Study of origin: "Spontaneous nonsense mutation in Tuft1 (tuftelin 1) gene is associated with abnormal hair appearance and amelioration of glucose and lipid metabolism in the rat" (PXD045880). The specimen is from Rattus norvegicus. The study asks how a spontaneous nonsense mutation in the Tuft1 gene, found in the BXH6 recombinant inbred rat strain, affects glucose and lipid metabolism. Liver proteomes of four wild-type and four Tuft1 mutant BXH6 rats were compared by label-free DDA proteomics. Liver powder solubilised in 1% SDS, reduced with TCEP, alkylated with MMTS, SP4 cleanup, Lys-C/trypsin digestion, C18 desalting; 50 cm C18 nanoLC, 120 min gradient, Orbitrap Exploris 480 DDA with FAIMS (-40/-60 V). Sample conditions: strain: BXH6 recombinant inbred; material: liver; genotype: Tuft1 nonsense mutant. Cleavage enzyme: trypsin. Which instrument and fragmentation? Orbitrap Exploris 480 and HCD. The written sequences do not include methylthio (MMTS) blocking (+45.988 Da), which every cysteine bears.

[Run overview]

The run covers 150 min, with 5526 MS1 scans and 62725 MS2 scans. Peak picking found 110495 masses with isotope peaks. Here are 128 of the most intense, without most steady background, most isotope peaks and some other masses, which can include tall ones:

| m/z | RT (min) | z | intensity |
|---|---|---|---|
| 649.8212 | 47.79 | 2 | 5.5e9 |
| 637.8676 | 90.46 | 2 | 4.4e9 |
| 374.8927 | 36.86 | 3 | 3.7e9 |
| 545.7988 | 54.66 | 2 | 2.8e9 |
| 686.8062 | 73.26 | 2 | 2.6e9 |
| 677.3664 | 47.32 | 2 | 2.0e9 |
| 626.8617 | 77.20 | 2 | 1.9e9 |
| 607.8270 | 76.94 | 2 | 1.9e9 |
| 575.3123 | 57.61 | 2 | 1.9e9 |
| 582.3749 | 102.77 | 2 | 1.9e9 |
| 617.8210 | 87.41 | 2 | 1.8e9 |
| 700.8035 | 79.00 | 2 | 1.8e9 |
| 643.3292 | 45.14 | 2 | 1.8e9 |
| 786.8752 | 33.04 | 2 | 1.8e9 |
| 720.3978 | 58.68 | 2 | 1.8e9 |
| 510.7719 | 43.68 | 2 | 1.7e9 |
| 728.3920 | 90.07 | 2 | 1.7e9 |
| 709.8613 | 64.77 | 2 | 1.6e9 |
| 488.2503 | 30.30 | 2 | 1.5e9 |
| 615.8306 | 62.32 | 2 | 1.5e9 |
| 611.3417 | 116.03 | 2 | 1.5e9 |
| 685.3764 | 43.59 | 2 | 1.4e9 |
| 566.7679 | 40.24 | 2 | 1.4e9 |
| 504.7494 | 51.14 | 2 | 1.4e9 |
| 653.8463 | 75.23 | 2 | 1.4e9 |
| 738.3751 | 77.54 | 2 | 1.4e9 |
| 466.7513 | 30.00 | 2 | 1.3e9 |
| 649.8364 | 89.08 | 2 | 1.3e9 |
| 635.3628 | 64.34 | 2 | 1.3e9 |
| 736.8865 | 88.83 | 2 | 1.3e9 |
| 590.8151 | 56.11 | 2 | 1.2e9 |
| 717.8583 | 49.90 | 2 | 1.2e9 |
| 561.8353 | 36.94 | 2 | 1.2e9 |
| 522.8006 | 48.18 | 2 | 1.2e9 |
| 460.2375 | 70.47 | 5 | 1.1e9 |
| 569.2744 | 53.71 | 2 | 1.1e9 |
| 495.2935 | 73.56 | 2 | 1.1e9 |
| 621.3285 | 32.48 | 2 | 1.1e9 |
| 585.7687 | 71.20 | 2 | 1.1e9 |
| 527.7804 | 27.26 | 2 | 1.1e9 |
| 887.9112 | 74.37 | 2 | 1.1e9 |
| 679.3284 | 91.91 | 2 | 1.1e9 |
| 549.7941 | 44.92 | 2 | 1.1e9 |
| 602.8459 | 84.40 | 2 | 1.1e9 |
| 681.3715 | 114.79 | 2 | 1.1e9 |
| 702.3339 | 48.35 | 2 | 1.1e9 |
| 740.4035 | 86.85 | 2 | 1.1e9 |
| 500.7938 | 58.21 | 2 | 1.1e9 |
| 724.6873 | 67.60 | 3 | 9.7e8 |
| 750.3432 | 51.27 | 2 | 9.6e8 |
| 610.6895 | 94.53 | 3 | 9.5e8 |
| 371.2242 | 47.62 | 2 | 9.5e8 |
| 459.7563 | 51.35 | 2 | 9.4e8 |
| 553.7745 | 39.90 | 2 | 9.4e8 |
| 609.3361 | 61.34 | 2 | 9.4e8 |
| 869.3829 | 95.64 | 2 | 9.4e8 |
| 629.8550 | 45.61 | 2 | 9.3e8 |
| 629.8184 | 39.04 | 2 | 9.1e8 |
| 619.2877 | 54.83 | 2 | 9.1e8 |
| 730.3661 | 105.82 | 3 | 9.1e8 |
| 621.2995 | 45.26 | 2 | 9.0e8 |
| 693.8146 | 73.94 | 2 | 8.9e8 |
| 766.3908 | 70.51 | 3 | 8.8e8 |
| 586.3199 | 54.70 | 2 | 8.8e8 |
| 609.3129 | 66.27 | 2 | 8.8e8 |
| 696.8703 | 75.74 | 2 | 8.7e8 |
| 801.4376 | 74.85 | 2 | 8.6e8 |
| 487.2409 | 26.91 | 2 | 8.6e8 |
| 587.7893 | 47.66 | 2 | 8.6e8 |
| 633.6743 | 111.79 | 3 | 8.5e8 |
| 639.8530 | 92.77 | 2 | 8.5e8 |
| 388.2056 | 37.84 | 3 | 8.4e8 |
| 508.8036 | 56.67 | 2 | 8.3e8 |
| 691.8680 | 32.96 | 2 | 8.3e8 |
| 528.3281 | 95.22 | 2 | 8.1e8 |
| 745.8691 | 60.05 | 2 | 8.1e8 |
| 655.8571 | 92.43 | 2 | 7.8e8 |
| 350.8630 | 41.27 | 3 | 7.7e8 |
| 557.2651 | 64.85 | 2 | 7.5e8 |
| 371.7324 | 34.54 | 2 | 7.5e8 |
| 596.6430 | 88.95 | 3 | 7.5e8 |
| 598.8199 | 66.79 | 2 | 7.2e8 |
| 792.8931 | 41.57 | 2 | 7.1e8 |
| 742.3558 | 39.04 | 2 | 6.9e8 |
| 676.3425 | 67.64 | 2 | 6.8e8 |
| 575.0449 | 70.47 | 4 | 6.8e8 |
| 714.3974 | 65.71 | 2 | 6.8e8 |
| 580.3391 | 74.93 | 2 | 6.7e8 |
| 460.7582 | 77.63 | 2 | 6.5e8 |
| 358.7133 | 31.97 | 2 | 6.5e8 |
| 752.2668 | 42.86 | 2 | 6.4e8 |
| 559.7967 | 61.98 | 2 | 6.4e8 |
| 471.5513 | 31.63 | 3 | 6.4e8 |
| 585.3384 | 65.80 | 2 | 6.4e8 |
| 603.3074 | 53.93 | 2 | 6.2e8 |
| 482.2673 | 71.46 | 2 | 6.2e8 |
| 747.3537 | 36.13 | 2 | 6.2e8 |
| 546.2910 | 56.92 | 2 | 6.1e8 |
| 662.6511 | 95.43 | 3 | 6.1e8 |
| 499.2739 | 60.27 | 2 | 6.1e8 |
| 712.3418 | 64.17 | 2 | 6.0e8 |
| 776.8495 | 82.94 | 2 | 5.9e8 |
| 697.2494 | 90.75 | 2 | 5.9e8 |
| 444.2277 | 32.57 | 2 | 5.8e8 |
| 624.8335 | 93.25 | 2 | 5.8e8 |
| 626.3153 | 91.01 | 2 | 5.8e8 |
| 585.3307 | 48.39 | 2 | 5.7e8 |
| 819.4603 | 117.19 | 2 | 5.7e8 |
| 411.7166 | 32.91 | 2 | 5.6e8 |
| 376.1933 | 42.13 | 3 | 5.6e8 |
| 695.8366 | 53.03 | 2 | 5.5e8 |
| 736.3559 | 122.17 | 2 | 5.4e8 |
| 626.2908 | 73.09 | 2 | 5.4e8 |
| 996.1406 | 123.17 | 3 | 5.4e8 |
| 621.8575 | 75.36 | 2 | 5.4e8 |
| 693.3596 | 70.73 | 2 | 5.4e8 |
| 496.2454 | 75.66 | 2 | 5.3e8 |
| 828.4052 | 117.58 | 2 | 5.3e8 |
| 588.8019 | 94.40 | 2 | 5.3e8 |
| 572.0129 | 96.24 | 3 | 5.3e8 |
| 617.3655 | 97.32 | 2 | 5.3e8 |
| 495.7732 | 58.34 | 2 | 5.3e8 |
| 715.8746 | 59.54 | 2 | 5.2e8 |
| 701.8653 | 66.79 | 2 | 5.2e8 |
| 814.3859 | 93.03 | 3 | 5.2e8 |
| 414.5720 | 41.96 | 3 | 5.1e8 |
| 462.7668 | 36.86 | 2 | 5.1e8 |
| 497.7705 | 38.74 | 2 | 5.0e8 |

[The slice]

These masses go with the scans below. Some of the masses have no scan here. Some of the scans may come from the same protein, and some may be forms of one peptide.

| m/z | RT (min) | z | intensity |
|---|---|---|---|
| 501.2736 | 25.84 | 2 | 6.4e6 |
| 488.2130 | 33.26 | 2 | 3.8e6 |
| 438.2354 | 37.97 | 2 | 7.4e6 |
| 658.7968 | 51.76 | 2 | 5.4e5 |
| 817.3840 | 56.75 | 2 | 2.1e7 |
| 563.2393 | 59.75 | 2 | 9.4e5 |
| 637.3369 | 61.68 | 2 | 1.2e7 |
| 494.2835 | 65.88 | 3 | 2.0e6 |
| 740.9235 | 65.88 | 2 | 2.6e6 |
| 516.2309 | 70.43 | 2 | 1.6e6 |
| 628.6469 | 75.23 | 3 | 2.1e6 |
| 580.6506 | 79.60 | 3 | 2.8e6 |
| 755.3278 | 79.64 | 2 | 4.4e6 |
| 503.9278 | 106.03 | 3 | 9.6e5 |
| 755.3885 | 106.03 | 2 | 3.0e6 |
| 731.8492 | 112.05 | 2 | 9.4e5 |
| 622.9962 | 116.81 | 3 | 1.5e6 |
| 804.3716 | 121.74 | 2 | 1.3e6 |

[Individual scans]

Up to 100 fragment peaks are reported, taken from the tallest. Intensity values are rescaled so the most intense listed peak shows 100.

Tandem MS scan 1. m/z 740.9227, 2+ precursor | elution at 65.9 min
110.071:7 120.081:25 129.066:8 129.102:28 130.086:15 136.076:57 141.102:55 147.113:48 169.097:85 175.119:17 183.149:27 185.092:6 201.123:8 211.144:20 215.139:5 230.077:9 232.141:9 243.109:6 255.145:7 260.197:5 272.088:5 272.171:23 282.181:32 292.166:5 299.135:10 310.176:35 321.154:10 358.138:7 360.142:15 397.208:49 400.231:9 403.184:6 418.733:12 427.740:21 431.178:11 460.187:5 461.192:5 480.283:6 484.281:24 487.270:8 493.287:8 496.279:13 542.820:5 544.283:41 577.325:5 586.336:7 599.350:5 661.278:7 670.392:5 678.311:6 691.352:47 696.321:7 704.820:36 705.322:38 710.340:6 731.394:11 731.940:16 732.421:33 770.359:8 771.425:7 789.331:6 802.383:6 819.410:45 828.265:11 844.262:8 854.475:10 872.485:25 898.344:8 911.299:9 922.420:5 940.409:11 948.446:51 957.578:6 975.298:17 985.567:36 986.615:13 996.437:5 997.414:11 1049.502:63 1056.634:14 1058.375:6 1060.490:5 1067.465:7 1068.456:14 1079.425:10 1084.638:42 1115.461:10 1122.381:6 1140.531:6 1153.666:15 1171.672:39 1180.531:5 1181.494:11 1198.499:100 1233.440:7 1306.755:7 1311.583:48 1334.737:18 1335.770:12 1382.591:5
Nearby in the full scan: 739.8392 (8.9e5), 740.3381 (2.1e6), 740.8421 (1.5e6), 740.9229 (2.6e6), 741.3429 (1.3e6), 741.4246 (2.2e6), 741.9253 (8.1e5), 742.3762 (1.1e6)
Possible peptides:
1. RLESIATTLVSYK, 99%
Interpreted peaks:
147.113	y1
310.176	y2
397.208	y3
496.279	y4
599.350	b5
670.392	b6
771.425	b7
872.485	b8
985.567	b9
493.287	b9^2
1084.638	b10
542.820	b10^2
1171.672	b11
586.336	b11^2
1334.737	b12
129.102	y1-H2O
130.086	y1-NH3
292.166	y2-H2O
854.475	b8-H2O
427.740	b8-H2O^2
484.281	b9-H2O^2
1153.666	b11-H2O
577.325	b11-H2O^2
957.578	a9
1056.634	a10
136.076	imm. Y

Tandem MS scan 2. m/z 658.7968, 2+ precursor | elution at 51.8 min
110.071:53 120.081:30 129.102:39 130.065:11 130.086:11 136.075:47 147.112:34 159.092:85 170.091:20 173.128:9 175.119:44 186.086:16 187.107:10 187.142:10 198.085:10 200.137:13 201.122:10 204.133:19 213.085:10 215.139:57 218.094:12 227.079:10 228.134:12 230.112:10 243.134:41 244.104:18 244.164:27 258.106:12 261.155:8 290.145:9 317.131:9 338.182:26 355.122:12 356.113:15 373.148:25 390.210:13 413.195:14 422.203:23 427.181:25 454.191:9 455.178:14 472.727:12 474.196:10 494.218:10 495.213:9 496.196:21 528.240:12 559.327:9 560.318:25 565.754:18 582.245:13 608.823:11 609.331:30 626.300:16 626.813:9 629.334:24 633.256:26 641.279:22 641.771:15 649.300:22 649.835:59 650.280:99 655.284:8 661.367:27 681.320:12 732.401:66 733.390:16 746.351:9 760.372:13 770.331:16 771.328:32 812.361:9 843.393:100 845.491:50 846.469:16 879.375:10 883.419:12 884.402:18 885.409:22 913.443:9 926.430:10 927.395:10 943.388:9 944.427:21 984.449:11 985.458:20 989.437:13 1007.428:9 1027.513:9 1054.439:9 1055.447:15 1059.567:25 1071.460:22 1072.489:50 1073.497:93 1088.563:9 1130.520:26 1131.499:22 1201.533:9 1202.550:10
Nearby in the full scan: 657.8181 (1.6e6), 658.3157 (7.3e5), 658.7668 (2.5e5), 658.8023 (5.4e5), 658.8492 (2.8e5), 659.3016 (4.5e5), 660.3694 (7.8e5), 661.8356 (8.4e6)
Possible peptides:
1. WGETPLHTACR, 99%
Interpreted peaks:
175.119	y1
496.196	y4
633.256	y5
317.131	y5^2
746.351	y6
843.393	y7
422.203	y7^2
944.427	y8
472.727	y8^2
1073.497	y9
1130.520	y10
565.754	y10^2
244.104	b2
373.148	b3
474.196	b4
413.195	y7-H2O^2
926.430	y8-H2O
528.240	y9-H2O^2
650.280	precursor-NH3^2
110.071	imm. H
159.092	imm. W

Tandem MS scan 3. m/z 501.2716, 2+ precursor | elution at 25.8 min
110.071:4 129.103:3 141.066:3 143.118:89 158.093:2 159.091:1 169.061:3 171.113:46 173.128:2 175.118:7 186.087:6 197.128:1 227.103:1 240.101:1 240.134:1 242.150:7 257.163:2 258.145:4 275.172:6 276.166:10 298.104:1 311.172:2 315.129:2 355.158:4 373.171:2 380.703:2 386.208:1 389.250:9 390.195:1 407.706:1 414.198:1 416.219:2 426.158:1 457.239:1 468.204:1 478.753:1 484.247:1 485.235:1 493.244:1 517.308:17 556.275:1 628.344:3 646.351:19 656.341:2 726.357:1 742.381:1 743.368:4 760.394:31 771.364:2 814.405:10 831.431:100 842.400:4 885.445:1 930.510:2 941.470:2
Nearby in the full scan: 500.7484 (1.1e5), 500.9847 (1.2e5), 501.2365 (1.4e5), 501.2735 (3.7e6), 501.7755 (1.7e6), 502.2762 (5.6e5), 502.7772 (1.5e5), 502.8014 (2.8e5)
Possible peptides:
1. AVANEQLTR, 99%
Interpreted peaks:
175.118	y1
276.166	y2
389.250	y3
517.308	y4
646.351	y5
760.394	y6
380.703	y6^2
831.431	y7
416.219	y7^2
171.113	b2
242.150	b3
485.235	b5
158.093	y1-NH3
628.344	y5-H2O
742.381	y6-H2O
743.368	y6-NH3
814.405	y7-NH3
407.706	y7-NH3^2
457.239	y8-NH3^2
468.204	b5-NH3
143.118	a2
186.087	internal AN
315.129	internal ANE
414.198	internal VANE

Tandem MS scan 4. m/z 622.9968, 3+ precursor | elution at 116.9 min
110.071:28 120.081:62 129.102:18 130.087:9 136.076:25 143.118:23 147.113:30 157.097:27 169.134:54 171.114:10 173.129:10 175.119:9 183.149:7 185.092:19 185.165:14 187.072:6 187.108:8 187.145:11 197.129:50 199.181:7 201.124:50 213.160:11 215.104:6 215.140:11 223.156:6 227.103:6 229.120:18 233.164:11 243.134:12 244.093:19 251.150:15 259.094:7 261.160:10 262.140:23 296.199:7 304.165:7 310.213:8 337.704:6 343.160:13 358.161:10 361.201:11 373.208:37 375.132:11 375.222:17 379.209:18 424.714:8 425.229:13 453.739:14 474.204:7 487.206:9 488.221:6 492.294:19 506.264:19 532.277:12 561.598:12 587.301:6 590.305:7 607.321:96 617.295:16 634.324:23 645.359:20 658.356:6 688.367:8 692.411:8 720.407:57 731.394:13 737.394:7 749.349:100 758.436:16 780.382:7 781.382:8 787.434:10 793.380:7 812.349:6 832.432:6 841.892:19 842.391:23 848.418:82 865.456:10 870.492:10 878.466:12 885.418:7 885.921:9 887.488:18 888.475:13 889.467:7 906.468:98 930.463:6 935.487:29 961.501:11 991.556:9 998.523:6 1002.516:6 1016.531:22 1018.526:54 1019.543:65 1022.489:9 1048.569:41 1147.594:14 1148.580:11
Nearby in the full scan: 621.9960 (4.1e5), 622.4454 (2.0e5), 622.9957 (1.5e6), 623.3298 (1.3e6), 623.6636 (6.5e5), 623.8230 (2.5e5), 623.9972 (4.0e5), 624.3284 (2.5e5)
Possible peptides:
1. HLQIDIEGLVDQMIDK, 99%
Interpreted peaks:
147.113	y1
262.140	y2
375.222	y3
506.264	y4
634.324	y5
749.349	y6
848.418	y7
424.714	y7^2
961.501	y8
1018.526	y9
865.456	y15^2
251.150	b2
379.209	b3
492.294	b4
607.321	b5
304.165	b5^2
720.407	b6
425.229	b7^2
906.468	b8
453.739	b8^2
1019.543	b9
129.102	y1-H2O
130.087	y1-NH3
617.295	y5-NH3
361.201	b3-H2O
1002.516	b9-NH3
223.156	a2
692.411	a6
991.556	a9
143.118	internal GL-CO
171.114	internal GL
185.165	internal LV-CO
187.072	internal EG
187.108	internal VD-CO
201.124	internal ID-CO
213.160	internal LV
215.104	internal VD
215.140	internal IE-CO
229.120	internal ID
243.134	internal IE
244.093	internal DQ
343.160	internal VDQ
358.161	internal DIE
375.132	internal DQM
474.204	internal VDQM
110.071	imm. H

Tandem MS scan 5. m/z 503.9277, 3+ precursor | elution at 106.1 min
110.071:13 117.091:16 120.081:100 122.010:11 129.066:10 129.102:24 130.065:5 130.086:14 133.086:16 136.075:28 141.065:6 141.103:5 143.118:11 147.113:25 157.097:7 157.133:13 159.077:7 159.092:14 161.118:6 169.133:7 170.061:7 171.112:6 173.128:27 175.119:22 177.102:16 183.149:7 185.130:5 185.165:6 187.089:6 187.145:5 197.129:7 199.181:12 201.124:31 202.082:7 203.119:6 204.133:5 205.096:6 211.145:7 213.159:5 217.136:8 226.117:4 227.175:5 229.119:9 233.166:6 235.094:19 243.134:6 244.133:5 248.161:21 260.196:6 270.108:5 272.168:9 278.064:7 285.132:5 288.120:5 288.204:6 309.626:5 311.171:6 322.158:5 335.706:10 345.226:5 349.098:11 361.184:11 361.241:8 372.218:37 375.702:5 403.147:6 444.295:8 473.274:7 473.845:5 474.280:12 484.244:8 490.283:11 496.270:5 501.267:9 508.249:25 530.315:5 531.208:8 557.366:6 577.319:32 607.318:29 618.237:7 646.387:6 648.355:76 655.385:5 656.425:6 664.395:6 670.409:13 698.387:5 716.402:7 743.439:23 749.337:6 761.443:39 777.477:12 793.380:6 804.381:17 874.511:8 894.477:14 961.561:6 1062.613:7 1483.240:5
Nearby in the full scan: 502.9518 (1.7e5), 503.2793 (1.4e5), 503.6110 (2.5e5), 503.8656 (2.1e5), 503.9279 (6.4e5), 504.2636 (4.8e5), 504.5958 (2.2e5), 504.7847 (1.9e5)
Possible peptides:
1. AGCAVTSLLASELTK, 99%
Interpreted peaks:
147.113	y1
248.161	y2
361.241	y3
490.283	y4
577.319	y5
648.355	y6
761.443	y7
874.511	y8
961.561	y9
1062.613	y10
129.066	b2
278.064	b3
349.098	b4
749.337	b8
129.102	y1-H2O
130.086	y1-NH3
743.439	y7-H2O
372.218	y7-H2O^2
531.208	b6-H2O
618.237	b7-H2O
270.108	internal ASE-H2O
288.120	internal ASE

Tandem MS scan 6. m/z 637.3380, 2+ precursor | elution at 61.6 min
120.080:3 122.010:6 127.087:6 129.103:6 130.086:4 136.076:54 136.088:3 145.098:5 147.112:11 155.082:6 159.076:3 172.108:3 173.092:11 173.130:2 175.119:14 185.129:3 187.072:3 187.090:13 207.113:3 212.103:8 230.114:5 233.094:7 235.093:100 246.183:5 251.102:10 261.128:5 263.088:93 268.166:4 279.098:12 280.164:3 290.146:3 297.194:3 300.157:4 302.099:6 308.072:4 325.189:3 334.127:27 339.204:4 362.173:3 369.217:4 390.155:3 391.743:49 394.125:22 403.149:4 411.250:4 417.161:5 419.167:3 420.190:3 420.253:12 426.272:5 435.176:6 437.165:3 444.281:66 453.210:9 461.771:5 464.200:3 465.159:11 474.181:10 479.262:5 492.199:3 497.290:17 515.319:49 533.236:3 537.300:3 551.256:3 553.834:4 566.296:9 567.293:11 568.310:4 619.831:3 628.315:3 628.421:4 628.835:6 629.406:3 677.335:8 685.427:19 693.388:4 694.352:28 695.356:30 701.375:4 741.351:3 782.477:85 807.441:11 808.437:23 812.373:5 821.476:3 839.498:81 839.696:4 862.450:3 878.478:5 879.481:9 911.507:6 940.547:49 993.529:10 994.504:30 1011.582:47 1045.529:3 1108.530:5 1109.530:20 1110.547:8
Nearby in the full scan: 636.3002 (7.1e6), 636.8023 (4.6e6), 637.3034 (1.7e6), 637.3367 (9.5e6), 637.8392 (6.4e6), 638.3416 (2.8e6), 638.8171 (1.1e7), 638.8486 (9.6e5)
Possible peptides:
1. CLATGPGIAPTVK, 99%
Interpreted peaks:
147.112	y1
246.183	y2
444.281	y4
515.319	y5
685.427	y7
782.477	y8
391.743	y8^2
839.498	y9
420.253	y9^2
940.547	y10
1011.582	y11
263.088	b2
334.127	b3
435.176	b4
492.199	b5
129.103	y1-H2O
130.086	y1-NH3
426.272	y4-H2O
411.250	y9-H2O^2
461.771	y10-H2O^2
497.290	y11-H2O^2
553.834	y12-H2O^2
417.161	b4-H2O
474.181	b5-H2O
741.351	b8-H2O
812.373	b9-H2O
122.010	a1
235.093	a2
464.200	a5
127.087	internal GP-CO
145.098	internal AT-CO
155.082	internal GP
159.076	internal TG
173.092	internal AT
185.129	internal LA
212.103	internal GPG
230.114	internal ATG
268.166	internal PGI
325.189	internal GPGI
339.204	internal PGIA
537.300	internal PGIAPT
Apparently also in the isolation window: YDDAIQLYDR (2+), giving y1 175.119, b2 279.098, y2 290.146, b3 394.125, y3 453.210, b4 465.159, y4 566.296, y5 694.352, y6 807.441, y7 878.478, y9 1108.530

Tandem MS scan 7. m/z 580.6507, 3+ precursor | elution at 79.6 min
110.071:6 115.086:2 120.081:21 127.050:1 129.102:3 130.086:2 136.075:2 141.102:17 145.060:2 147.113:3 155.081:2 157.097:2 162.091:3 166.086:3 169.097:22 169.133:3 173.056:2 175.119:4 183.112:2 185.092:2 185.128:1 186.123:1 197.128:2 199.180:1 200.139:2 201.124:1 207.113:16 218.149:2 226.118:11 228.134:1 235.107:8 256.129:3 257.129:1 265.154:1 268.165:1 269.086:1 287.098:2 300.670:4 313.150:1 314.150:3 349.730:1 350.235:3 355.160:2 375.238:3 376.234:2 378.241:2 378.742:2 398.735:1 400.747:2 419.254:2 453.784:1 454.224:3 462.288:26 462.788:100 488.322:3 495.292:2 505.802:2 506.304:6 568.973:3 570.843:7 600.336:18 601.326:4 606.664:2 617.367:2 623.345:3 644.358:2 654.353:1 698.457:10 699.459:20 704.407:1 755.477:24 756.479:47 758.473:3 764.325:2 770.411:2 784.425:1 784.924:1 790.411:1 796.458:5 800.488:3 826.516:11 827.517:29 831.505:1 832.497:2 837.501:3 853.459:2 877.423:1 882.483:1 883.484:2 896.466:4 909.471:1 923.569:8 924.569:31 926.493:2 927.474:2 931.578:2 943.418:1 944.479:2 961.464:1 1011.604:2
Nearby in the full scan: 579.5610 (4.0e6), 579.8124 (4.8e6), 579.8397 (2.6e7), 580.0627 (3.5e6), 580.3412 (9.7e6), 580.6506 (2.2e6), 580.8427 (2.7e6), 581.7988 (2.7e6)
Possible peptides:
1. APLNVQFSSPVPGEAVK, 98%
Interpreted peaks:
147.113	y1
600.336	y6
300.670	y6^2
796.458	y8
398.735	y8^2
883.484	y9
169.097	b2
495.292	b5
623.345	b6
770.411	b7
944.479	b9
129.102	y1-H2O
130.086	y1-NH3
141.102	a2
120.081	imm. F

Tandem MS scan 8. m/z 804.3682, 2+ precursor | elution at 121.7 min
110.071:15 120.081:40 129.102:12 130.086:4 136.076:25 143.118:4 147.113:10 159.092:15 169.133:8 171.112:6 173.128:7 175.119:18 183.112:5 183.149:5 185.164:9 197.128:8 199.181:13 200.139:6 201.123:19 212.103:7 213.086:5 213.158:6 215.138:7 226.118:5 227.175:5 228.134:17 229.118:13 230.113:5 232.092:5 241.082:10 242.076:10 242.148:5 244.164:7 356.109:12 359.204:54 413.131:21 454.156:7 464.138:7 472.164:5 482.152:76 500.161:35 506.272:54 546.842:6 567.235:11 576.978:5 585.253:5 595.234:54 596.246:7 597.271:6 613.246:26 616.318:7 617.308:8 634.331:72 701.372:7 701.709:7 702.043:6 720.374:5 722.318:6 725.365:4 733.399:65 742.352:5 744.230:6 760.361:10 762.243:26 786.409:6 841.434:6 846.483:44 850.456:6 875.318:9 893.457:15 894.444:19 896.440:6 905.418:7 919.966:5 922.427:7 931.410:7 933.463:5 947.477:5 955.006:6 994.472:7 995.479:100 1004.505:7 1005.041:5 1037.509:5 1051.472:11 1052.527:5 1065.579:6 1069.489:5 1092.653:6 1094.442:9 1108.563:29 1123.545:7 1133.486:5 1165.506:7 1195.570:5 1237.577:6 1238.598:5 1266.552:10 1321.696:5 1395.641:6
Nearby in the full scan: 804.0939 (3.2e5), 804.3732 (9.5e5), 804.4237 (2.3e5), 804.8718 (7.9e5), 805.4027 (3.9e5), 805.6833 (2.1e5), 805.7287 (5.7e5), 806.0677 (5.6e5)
Possible peptides:
1. [Gln->pyro-Glu]-QEDGSLCLVQFPSR, 99%
Interpreted peaks:
175.119	y1
359.204	y3
506.272	y4
634.331	y5
733.399	y6
846.483	y7
995.479	y8
1108.563	y9
241.082	b2
356.109	b3
413.131	b4
500.161	b5
613.246	b6
762.243	b7
616.318	y5-H2O
617.308	y5-NH3
482.152	b5-H2O
595.234	b6-H2O
744.230	b7-H2O
213.086	a2
585.253	a6
173.128	internal SL-CO
183.112	internal SL-H2O
185.164	internal LV-CO
200.139	internal VQ-CO
201.123	internal SL
213.158	internal LV
228.134	internal VQ
120.081	imm. F

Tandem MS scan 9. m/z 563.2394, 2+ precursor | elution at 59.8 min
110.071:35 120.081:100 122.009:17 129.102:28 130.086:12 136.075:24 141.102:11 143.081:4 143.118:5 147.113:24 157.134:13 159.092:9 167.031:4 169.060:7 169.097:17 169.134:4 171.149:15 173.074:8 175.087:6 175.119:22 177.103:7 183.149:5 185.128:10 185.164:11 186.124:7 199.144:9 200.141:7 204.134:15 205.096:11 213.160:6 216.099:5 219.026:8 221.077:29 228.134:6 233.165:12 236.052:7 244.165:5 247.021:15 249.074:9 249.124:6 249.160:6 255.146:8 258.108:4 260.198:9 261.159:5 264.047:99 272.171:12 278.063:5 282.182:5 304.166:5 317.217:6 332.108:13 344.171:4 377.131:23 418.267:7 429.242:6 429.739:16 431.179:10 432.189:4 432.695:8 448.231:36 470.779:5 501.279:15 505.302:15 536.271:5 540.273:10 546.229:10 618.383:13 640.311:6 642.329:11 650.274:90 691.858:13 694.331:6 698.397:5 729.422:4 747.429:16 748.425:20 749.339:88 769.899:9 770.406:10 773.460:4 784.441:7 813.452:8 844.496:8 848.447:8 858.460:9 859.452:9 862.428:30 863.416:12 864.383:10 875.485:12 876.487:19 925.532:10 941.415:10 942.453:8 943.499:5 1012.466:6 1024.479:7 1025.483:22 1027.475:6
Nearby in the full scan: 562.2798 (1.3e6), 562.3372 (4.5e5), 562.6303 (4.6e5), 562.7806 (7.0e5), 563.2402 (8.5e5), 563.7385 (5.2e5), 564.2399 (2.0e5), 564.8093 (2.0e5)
Possible peptides:
1. CNIVCTQPR, 99%
Interpreted peaks:
175.119	y1
272.171	y2
501.279	y4
650.274	y5
749.339	y6
862.428	y7
264.047	b2
377.131	b3
255.146	y2-NH3
247.021	b2-NH3
122.009	a1
236.052	a2
Apparently also in the isolation window: VCQELSTLGK (2+), giving y1 147.113, y2 204.134, b2 249.074, y3 317.217, y4 418.267, y6 618.383, y7 747.429, y8 875.485, y9 1024.479

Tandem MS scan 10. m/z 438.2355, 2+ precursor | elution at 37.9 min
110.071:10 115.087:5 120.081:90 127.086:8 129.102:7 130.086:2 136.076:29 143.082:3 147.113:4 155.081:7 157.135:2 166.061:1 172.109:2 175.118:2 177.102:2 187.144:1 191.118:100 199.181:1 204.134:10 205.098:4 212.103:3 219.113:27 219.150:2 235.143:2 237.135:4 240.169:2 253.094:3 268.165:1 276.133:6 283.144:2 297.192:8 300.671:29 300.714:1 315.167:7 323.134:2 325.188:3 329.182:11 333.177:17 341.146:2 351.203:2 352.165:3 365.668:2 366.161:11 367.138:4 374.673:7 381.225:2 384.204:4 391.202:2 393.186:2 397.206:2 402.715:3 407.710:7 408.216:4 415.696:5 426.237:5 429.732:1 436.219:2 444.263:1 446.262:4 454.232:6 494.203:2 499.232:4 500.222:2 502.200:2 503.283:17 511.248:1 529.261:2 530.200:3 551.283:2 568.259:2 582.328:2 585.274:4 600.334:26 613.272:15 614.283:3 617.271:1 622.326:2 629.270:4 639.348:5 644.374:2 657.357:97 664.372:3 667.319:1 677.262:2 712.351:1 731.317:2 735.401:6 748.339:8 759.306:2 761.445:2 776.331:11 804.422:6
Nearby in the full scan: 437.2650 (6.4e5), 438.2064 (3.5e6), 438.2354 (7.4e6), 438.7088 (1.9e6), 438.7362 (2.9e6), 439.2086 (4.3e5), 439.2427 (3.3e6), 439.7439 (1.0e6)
Possible peptides:
1. AFGPGIEGK, 99%
Interpreted peaks:
147.113	y1
204.134	y2
333.177	y3
446.262	y4
503.283	y5
600.334	y6
300.671	y6^2
657.357	y7
329.182	y7^2
804.422	y8
402.715	y8^2
219.113	b2
276.133	b3
129.102	y1-H2O
130.086	y1-NH3
315.167	y3-H2O
582.328	y6-H2O
639.348	y7-H2O
191.118	a2
127.086	internal GP-CO
155.081	internal GP
177.102	internal FG-CO
205.098	internal FG
212.103	internal GPG
268.165	internal PGI
325.188	internal GPGI
397.206	internal PGIE
454.232	internal PGIEG
120.081	imm. F

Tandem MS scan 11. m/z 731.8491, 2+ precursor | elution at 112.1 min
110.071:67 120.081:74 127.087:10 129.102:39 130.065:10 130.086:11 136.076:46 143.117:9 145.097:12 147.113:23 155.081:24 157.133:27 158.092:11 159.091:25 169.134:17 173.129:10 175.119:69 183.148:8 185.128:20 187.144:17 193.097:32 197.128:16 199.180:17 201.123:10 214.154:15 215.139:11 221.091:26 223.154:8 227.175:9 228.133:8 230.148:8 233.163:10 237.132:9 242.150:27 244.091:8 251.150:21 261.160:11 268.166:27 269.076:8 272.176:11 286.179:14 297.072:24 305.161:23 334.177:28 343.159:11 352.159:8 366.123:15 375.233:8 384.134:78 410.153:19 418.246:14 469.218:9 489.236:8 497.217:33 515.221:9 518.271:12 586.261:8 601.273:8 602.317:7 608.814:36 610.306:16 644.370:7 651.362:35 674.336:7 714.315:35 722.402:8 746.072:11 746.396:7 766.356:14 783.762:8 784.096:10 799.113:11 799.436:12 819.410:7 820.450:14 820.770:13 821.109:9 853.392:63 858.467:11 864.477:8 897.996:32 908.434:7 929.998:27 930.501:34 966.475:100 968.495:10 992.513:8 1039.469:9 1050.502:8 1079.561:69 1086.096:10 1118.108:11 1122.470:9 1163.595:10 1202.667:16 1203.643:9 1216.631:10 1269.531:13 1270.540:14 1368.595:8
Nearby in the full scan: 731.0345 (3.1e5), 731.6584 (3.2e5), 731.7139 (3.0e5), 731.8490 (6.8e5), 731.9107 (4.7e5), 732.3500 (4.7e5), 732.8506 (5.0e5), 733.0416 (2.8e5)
Possible peptides:
1. DMHLLSCLESLR, 99%
Interpreted peaks:
175.119	y1
375.233	y3
766.356	y6
853.392	y7
966.475	y8
1079.561	y9
1216.631	y10
608.814	y10^2
674.336	y11^2
384.134	b3
497.217	b4
610.306	b5
158.092	y1-NH3
366.123	b3-H2O
110.071	imm. H

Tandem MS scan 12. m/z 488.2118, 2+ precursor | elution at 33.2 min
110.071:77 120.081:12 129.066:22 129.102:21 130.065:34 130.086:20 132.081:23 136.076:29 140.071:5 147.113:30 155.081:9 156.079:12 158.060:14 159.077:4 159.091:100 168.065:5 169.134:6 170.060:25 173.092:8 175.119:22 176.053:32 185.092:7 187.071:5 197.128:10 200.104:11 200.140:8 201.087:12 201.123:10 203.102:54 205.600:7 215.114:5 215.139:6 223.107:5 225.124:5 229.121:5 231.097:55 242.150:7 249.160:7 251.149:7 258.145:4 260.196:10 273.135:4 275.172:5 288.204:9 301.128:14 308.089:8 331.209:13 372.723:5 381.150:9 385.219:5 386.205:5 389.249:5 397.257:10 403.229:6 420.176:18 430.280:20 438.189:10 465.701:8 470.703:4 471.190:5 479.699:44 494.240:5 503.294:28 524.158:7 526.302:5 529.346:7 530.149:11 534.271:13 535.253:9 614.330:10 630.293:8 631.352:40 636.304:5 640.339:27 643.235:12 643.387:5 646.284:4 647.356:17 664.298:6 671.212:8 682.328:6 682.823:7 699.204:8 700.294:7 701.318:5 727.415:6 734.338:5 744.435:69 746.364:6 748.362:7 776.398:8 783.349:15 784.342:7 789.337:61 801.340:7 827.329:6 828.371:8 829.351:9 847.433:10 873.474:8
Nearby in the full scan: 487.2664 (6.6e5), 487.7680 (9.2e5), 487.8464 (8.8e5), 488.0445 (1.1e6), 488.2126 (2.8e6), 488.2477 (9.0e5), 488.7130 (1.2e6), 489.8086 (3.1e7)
Possible peptides:
1. WCNEHLK, 99%
Interpreted peaks:
147.113	y1
260.196	y2
397.257	y3
526.302	y4
640.339	y5
789.337	y6
129.102	y1-H2O
130.086	y1-NH3
699.204	b5-NH3
308.089	a2
479.699	precursor-NH3^2
381.150	internal NEH
530.149	internal CNEH
110.071	imm. H
159.091	imm. W

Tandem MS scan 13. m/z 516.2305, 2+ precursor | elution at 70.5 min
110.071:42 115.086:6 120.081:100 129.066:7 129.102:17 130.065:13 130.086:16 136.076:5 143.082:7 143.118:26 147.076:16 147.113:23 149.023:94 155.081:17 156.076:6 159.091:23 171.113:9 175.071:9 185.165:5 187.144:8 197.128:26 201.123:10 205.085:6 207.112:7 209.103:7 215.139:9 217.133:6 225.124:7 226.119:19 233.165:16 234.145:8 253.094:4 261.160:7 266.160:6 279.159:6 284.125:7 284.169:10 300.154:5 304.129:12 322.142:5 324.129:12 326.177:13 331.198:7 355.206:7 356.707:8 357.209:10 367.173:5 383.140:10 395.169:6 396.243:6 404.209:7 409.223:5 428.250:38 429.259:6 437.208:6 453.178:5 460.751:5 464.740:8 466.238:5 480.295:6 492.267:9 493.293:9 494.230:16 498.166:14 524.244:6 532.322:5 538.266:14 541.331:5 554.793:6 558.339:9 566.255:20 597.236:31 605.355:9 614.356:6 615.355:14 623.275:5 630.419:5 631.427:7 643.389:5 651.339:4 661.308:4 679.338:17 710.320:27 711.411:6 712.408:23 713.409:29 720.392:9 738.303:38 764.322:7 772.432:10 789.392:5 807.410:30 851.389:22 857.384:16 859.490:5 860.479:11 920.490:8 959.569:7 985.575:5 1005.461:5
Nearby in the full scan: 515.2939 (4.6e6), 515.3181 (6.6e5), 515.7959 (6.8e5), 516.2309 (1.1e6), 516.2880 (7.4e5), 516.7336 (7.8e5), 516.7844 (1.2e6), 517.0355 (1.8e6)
Possible peptides:
1. SSFLVDCSK, 99%
Interpreted peaks:
147.113	y1
234.145	y2
383.140	y3
498.166	y4
597.236	y5
710.320	y6
857.384	y7
175.071	b2
322.142	b3
129.102	y1-H2O
130.086	y1-NH3
304.129	b3-H2O
147.076	a2
120.081	imm. F

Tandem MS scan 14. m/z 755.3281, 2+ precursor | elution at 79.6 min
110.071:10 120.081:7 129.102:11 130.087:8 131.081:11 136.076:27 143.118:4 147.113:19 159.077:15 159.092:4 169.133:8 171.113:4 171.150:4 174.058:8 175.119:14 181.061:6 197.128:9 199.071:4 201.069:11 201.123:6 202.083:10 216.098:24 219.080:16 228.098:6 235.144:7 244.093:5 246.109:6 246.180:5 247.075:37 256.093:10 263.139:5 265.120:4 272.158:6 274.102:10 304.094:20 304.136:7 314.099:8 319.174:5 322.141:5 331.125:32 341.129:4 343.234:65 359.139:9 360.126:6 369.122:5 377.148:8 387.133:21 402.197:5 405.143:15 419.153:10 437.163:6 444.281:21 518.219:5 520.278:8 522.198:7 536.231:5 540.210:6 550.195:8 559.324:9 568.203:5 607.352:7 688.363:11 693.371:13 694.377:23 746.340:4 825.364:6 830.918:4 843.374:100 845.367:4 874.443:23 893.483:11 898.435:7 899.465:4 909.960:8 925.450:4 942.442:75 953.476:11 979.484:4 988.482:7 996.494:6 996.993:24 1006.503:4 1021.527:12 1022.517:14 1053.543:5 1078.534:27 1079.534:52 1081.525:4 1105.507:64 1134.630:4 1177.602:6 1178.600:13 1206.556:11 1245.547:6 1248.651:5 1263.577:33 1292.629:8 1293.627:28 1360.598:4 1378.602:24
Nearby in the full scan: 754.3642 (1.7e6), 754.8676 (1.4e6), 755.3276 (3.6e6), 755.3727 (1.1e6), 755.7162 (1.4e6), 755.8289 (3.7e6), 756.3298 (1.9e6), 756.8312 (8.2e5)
Possible peptides:
1. MDGTYVCSYTPVK, 99%
Interpreted peaks:
147.113	y1
246.180	y2
343.234	y3
444.281	y4
694.377	y6
843.374	y7
942.442	y8
1105.507	y9
1206.556	y10
1263.577	y11
1378.602	y12
247.075	b2
304.094	b3
405.143	b4
568.203	b5
129.102	y1-H2O
130.087	y1-NH3
825.364	y7-H2O
1360.598	y12-H2O
387.133	b4-H2O
550.195	b5-H2O
219.080	a2
377.148	a4
540.210	a5
131.081	internal GT-CO
159.077	internal GT
169.133	internal PV-CO
197.128	internal PV
235.144	internal YV-CO
256.093	internal DGT-H2O
263.139	internal YV
265.120	internal TY
274.102	internal DGT
322.141	internal GTY
136.076	imm. Y
Apparently also in the isolation window: SQDVGFWEGEVVR (2+), giving y1 175.119, b2 216.098, b3 331.125, y6 688.363, y7 874.443, y9 1078.534, y10 1177.602, y11 1292.629

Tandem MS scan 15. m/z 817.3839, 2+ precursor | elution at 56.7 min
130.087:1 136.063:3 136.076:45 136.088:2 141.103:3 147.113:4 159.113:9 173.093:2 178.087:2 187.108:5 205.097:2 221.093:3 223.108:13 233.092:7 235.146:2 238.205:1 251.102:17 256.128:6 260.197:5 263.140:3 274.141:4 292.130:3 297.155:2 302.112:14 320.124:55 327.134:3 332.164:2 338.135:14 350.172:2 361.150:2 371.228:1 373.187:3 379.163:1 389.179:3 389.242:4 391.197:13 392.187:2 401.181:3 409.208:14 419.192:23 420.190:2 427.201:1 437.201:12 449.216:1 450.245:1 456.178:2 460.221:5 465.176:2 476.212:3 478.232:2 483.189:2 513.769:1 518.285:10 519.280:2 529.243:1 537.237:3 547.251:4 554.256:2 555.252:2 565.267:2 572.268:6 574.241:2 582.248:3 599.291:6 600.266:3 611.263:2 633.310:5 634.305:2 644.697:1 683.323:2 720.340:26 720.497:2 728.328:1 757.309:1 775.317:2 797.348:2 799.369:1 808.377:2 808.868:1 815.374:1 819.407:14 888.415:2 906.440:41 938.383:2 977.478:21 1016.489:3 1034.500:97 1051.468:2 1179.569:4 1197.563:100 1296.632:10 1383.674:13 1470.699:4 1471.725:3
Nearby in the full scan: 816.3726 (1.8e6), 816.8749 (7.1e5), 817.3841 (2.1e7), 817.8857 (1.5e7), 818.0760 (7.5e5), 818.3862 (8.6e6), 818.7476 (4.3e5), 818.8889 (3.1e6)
Possible peptides:
1. YSSVYGASVSDEELK, 99%
Interpreted peaks:
147.113	y1
260.197	y2
389.242	y3
518.285	y4
633.310	y5
720.340	y6
819.407	y7
906.440	y8
977.478	y9
1034.500	y10
1197.563	y11
599.291	y11^2
1296.632	y12
1383.674	y13
1470.699	y14
251.102	b2
338.135	b3
437.201	b4
600.266	b5
728.328	b7
130.087	y1-NH3
371.228	y3-H2O
1016.489	y10-H2O
683.323	y13-H2O^2
233.092	b2-H2O
320.124	b3-H2O
419.192	b4-H2O
582.248	b5-H2O
797.348	b8-H2O
223.108	a2
409.208	a4
572.268	a5
808.377	precursor-H2O^2
808.868	precursor-NH3^2
159.113	internal SV-CO
187.108	internal SV
221.093	internal YG
235.146	internal VY-CO
256.128	internal SSV-H2O
263.140	internal VY
274.141	internal SSV
292.130	internal YGA
350.172	internal SVY
379.163	internal YGAS
391.197	internal VYGA
136.076	imm. Y

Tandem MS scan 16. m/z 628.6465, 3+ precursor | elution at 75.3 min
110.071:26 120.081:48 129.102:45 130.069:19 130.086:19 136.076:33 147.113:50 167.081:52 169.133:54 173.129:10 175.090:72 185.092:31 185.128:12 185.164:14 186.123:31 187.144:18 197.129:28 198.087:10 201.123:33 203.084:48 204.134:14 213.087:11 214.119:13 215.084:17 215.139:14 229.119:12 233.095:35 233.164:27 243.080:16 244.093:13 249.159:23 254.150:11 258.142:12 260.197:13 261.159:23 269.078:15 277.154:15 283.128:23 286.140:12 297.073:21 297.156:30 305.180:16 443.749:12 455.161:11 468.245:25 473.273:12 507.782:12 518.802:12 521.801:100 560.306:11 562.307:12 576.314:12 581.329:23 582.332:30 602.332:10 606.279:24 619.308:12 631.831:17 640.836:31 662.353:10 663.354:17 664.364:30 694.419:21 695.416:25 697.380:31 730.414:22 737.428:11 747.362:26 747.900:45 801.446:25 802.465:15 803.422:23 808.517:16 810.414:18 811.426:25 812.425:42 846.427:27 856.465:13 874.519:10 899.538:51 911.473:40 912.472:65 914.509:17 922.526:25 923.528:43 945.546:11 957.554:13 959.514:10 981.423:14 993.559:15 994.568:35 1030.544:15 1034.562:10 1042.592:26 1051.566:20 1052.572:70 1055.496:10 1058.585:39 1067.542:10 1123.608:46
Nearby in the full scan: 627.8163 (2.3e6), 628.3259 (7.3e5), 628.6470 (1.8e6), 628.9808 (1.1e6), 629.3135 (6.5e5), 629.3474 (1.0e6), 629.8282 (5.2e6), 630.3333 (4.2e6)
Possible peptides:
1. EMETLEDHPIFNPAIK, 99%
Interpreted peaks:
147.113	y1
260.197	y2
899.538	y8
518.802	y9^2
576.314	y10^2
640.836	y11^2
697.380	y12^2
747.900	y13^2
812.425	y14^2
129.102	y1-H2O
130.086	y1-NH3
631.831	y11-H2O^2
803.422	y14-H2O^2
243.080	b2-H2O
233.095	a2
110.071	imm. H
120.081	imm. F
Apparently also in the isolation window: MAEDLILYGTK (2+), giving b2 203.084, y3 305.180, y4 468.245, y5 581.329, y6 694.419, y8 922.526, y9 1051.566

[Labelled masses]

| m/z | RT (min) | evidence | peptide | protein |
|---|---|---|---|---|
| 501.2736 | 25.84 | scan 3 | AVANEQLTR | Chchd3 |
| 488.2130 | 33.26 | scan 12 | WCNEHLK | Flnb |
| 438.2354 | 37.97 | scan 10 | AFGPGIEGK | Flnb |
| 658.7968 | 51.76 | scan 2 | WGETPLHTACR | Ankfy1 |
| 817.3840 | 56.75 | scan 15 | YSSVYGASVSDEELK | Chchd3 |
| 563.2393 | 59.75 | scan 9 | CNIVCTQPR | Dhx29 |
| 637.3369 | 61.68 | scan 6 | CLATGPGIAPTVK | Flnb |
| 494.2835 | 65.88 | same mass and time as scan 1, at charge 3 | RLESIATTLVSYK | Ankfy1 |
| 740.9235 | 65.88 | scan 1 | RLESIATTLVSYK | Ankfy1 |
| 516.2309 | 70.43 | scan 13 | SSFLVDCSK | Flnb |
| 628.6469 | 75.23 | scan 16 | EMETLEDHPIFNPAIK | Dhx29 |
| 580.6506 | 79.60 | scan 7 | APLNVQFSSPVPGEAVK | Flnb |
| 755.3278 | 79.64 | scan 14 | MDGTYVCSYTPVK | Flnb |
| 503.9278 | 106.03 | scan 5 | AGCAVTSLLASELTK | Diaph1 |
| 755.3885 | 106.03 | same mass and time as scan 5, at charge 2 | AGCAVTSLLASELTK | Diaph1 |
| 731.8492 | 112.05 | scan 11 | DMHLLSCLESLR | Diaph1 |
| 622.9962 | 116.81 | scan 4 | HLQIDIEGLVDQMIDK | Diaph1 |
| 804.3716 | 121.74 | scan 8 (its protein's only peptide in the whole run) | [Gln->pyro-Glu]-QEDGSLCLVQFPSR | Srp19 (rests on one peptide) |

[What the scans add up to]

- Scans 1 and 2: 2 peptides of Ankyrin repeat and FYVE domain containing 1 (Ankfy1, A0A8I5Y6Q8). These scans cover residues 277-289 and 500-510 of its 1179 residues.
- Scans 3 and 15: 2 peptides of Coiled-coil-helix-coiled-coil-helix domain containing 3 (Chchd3, A0A8I6AD55). These scans cover residues 49-63 and 96-104 of its 232 residues.
- Scans 4, 5 and 11: 3 peptides of Protein diaphanous homolog 1 (Diaph1, F1M775). These scans cover residues 158-169, 456-471 and 1218-1232 of its 1265 residues.
- Scans 6, 7, 10, 12, 13 and 14: 6 peptides of Filamin B (Flnb, A0A0G2JXT8). These scans cover residues 25-31, 700-712, 878-894, 1233-1241, 1617-1629 and 2531-2539 of its 2602 residues.
- Scans 9 and 16: 2 peptides of ATP-dependent RNA helicase DHX29 (Dhx29, D3ZHW0). These scans cover residues 301-316 and 623-631 of its 1366 residues.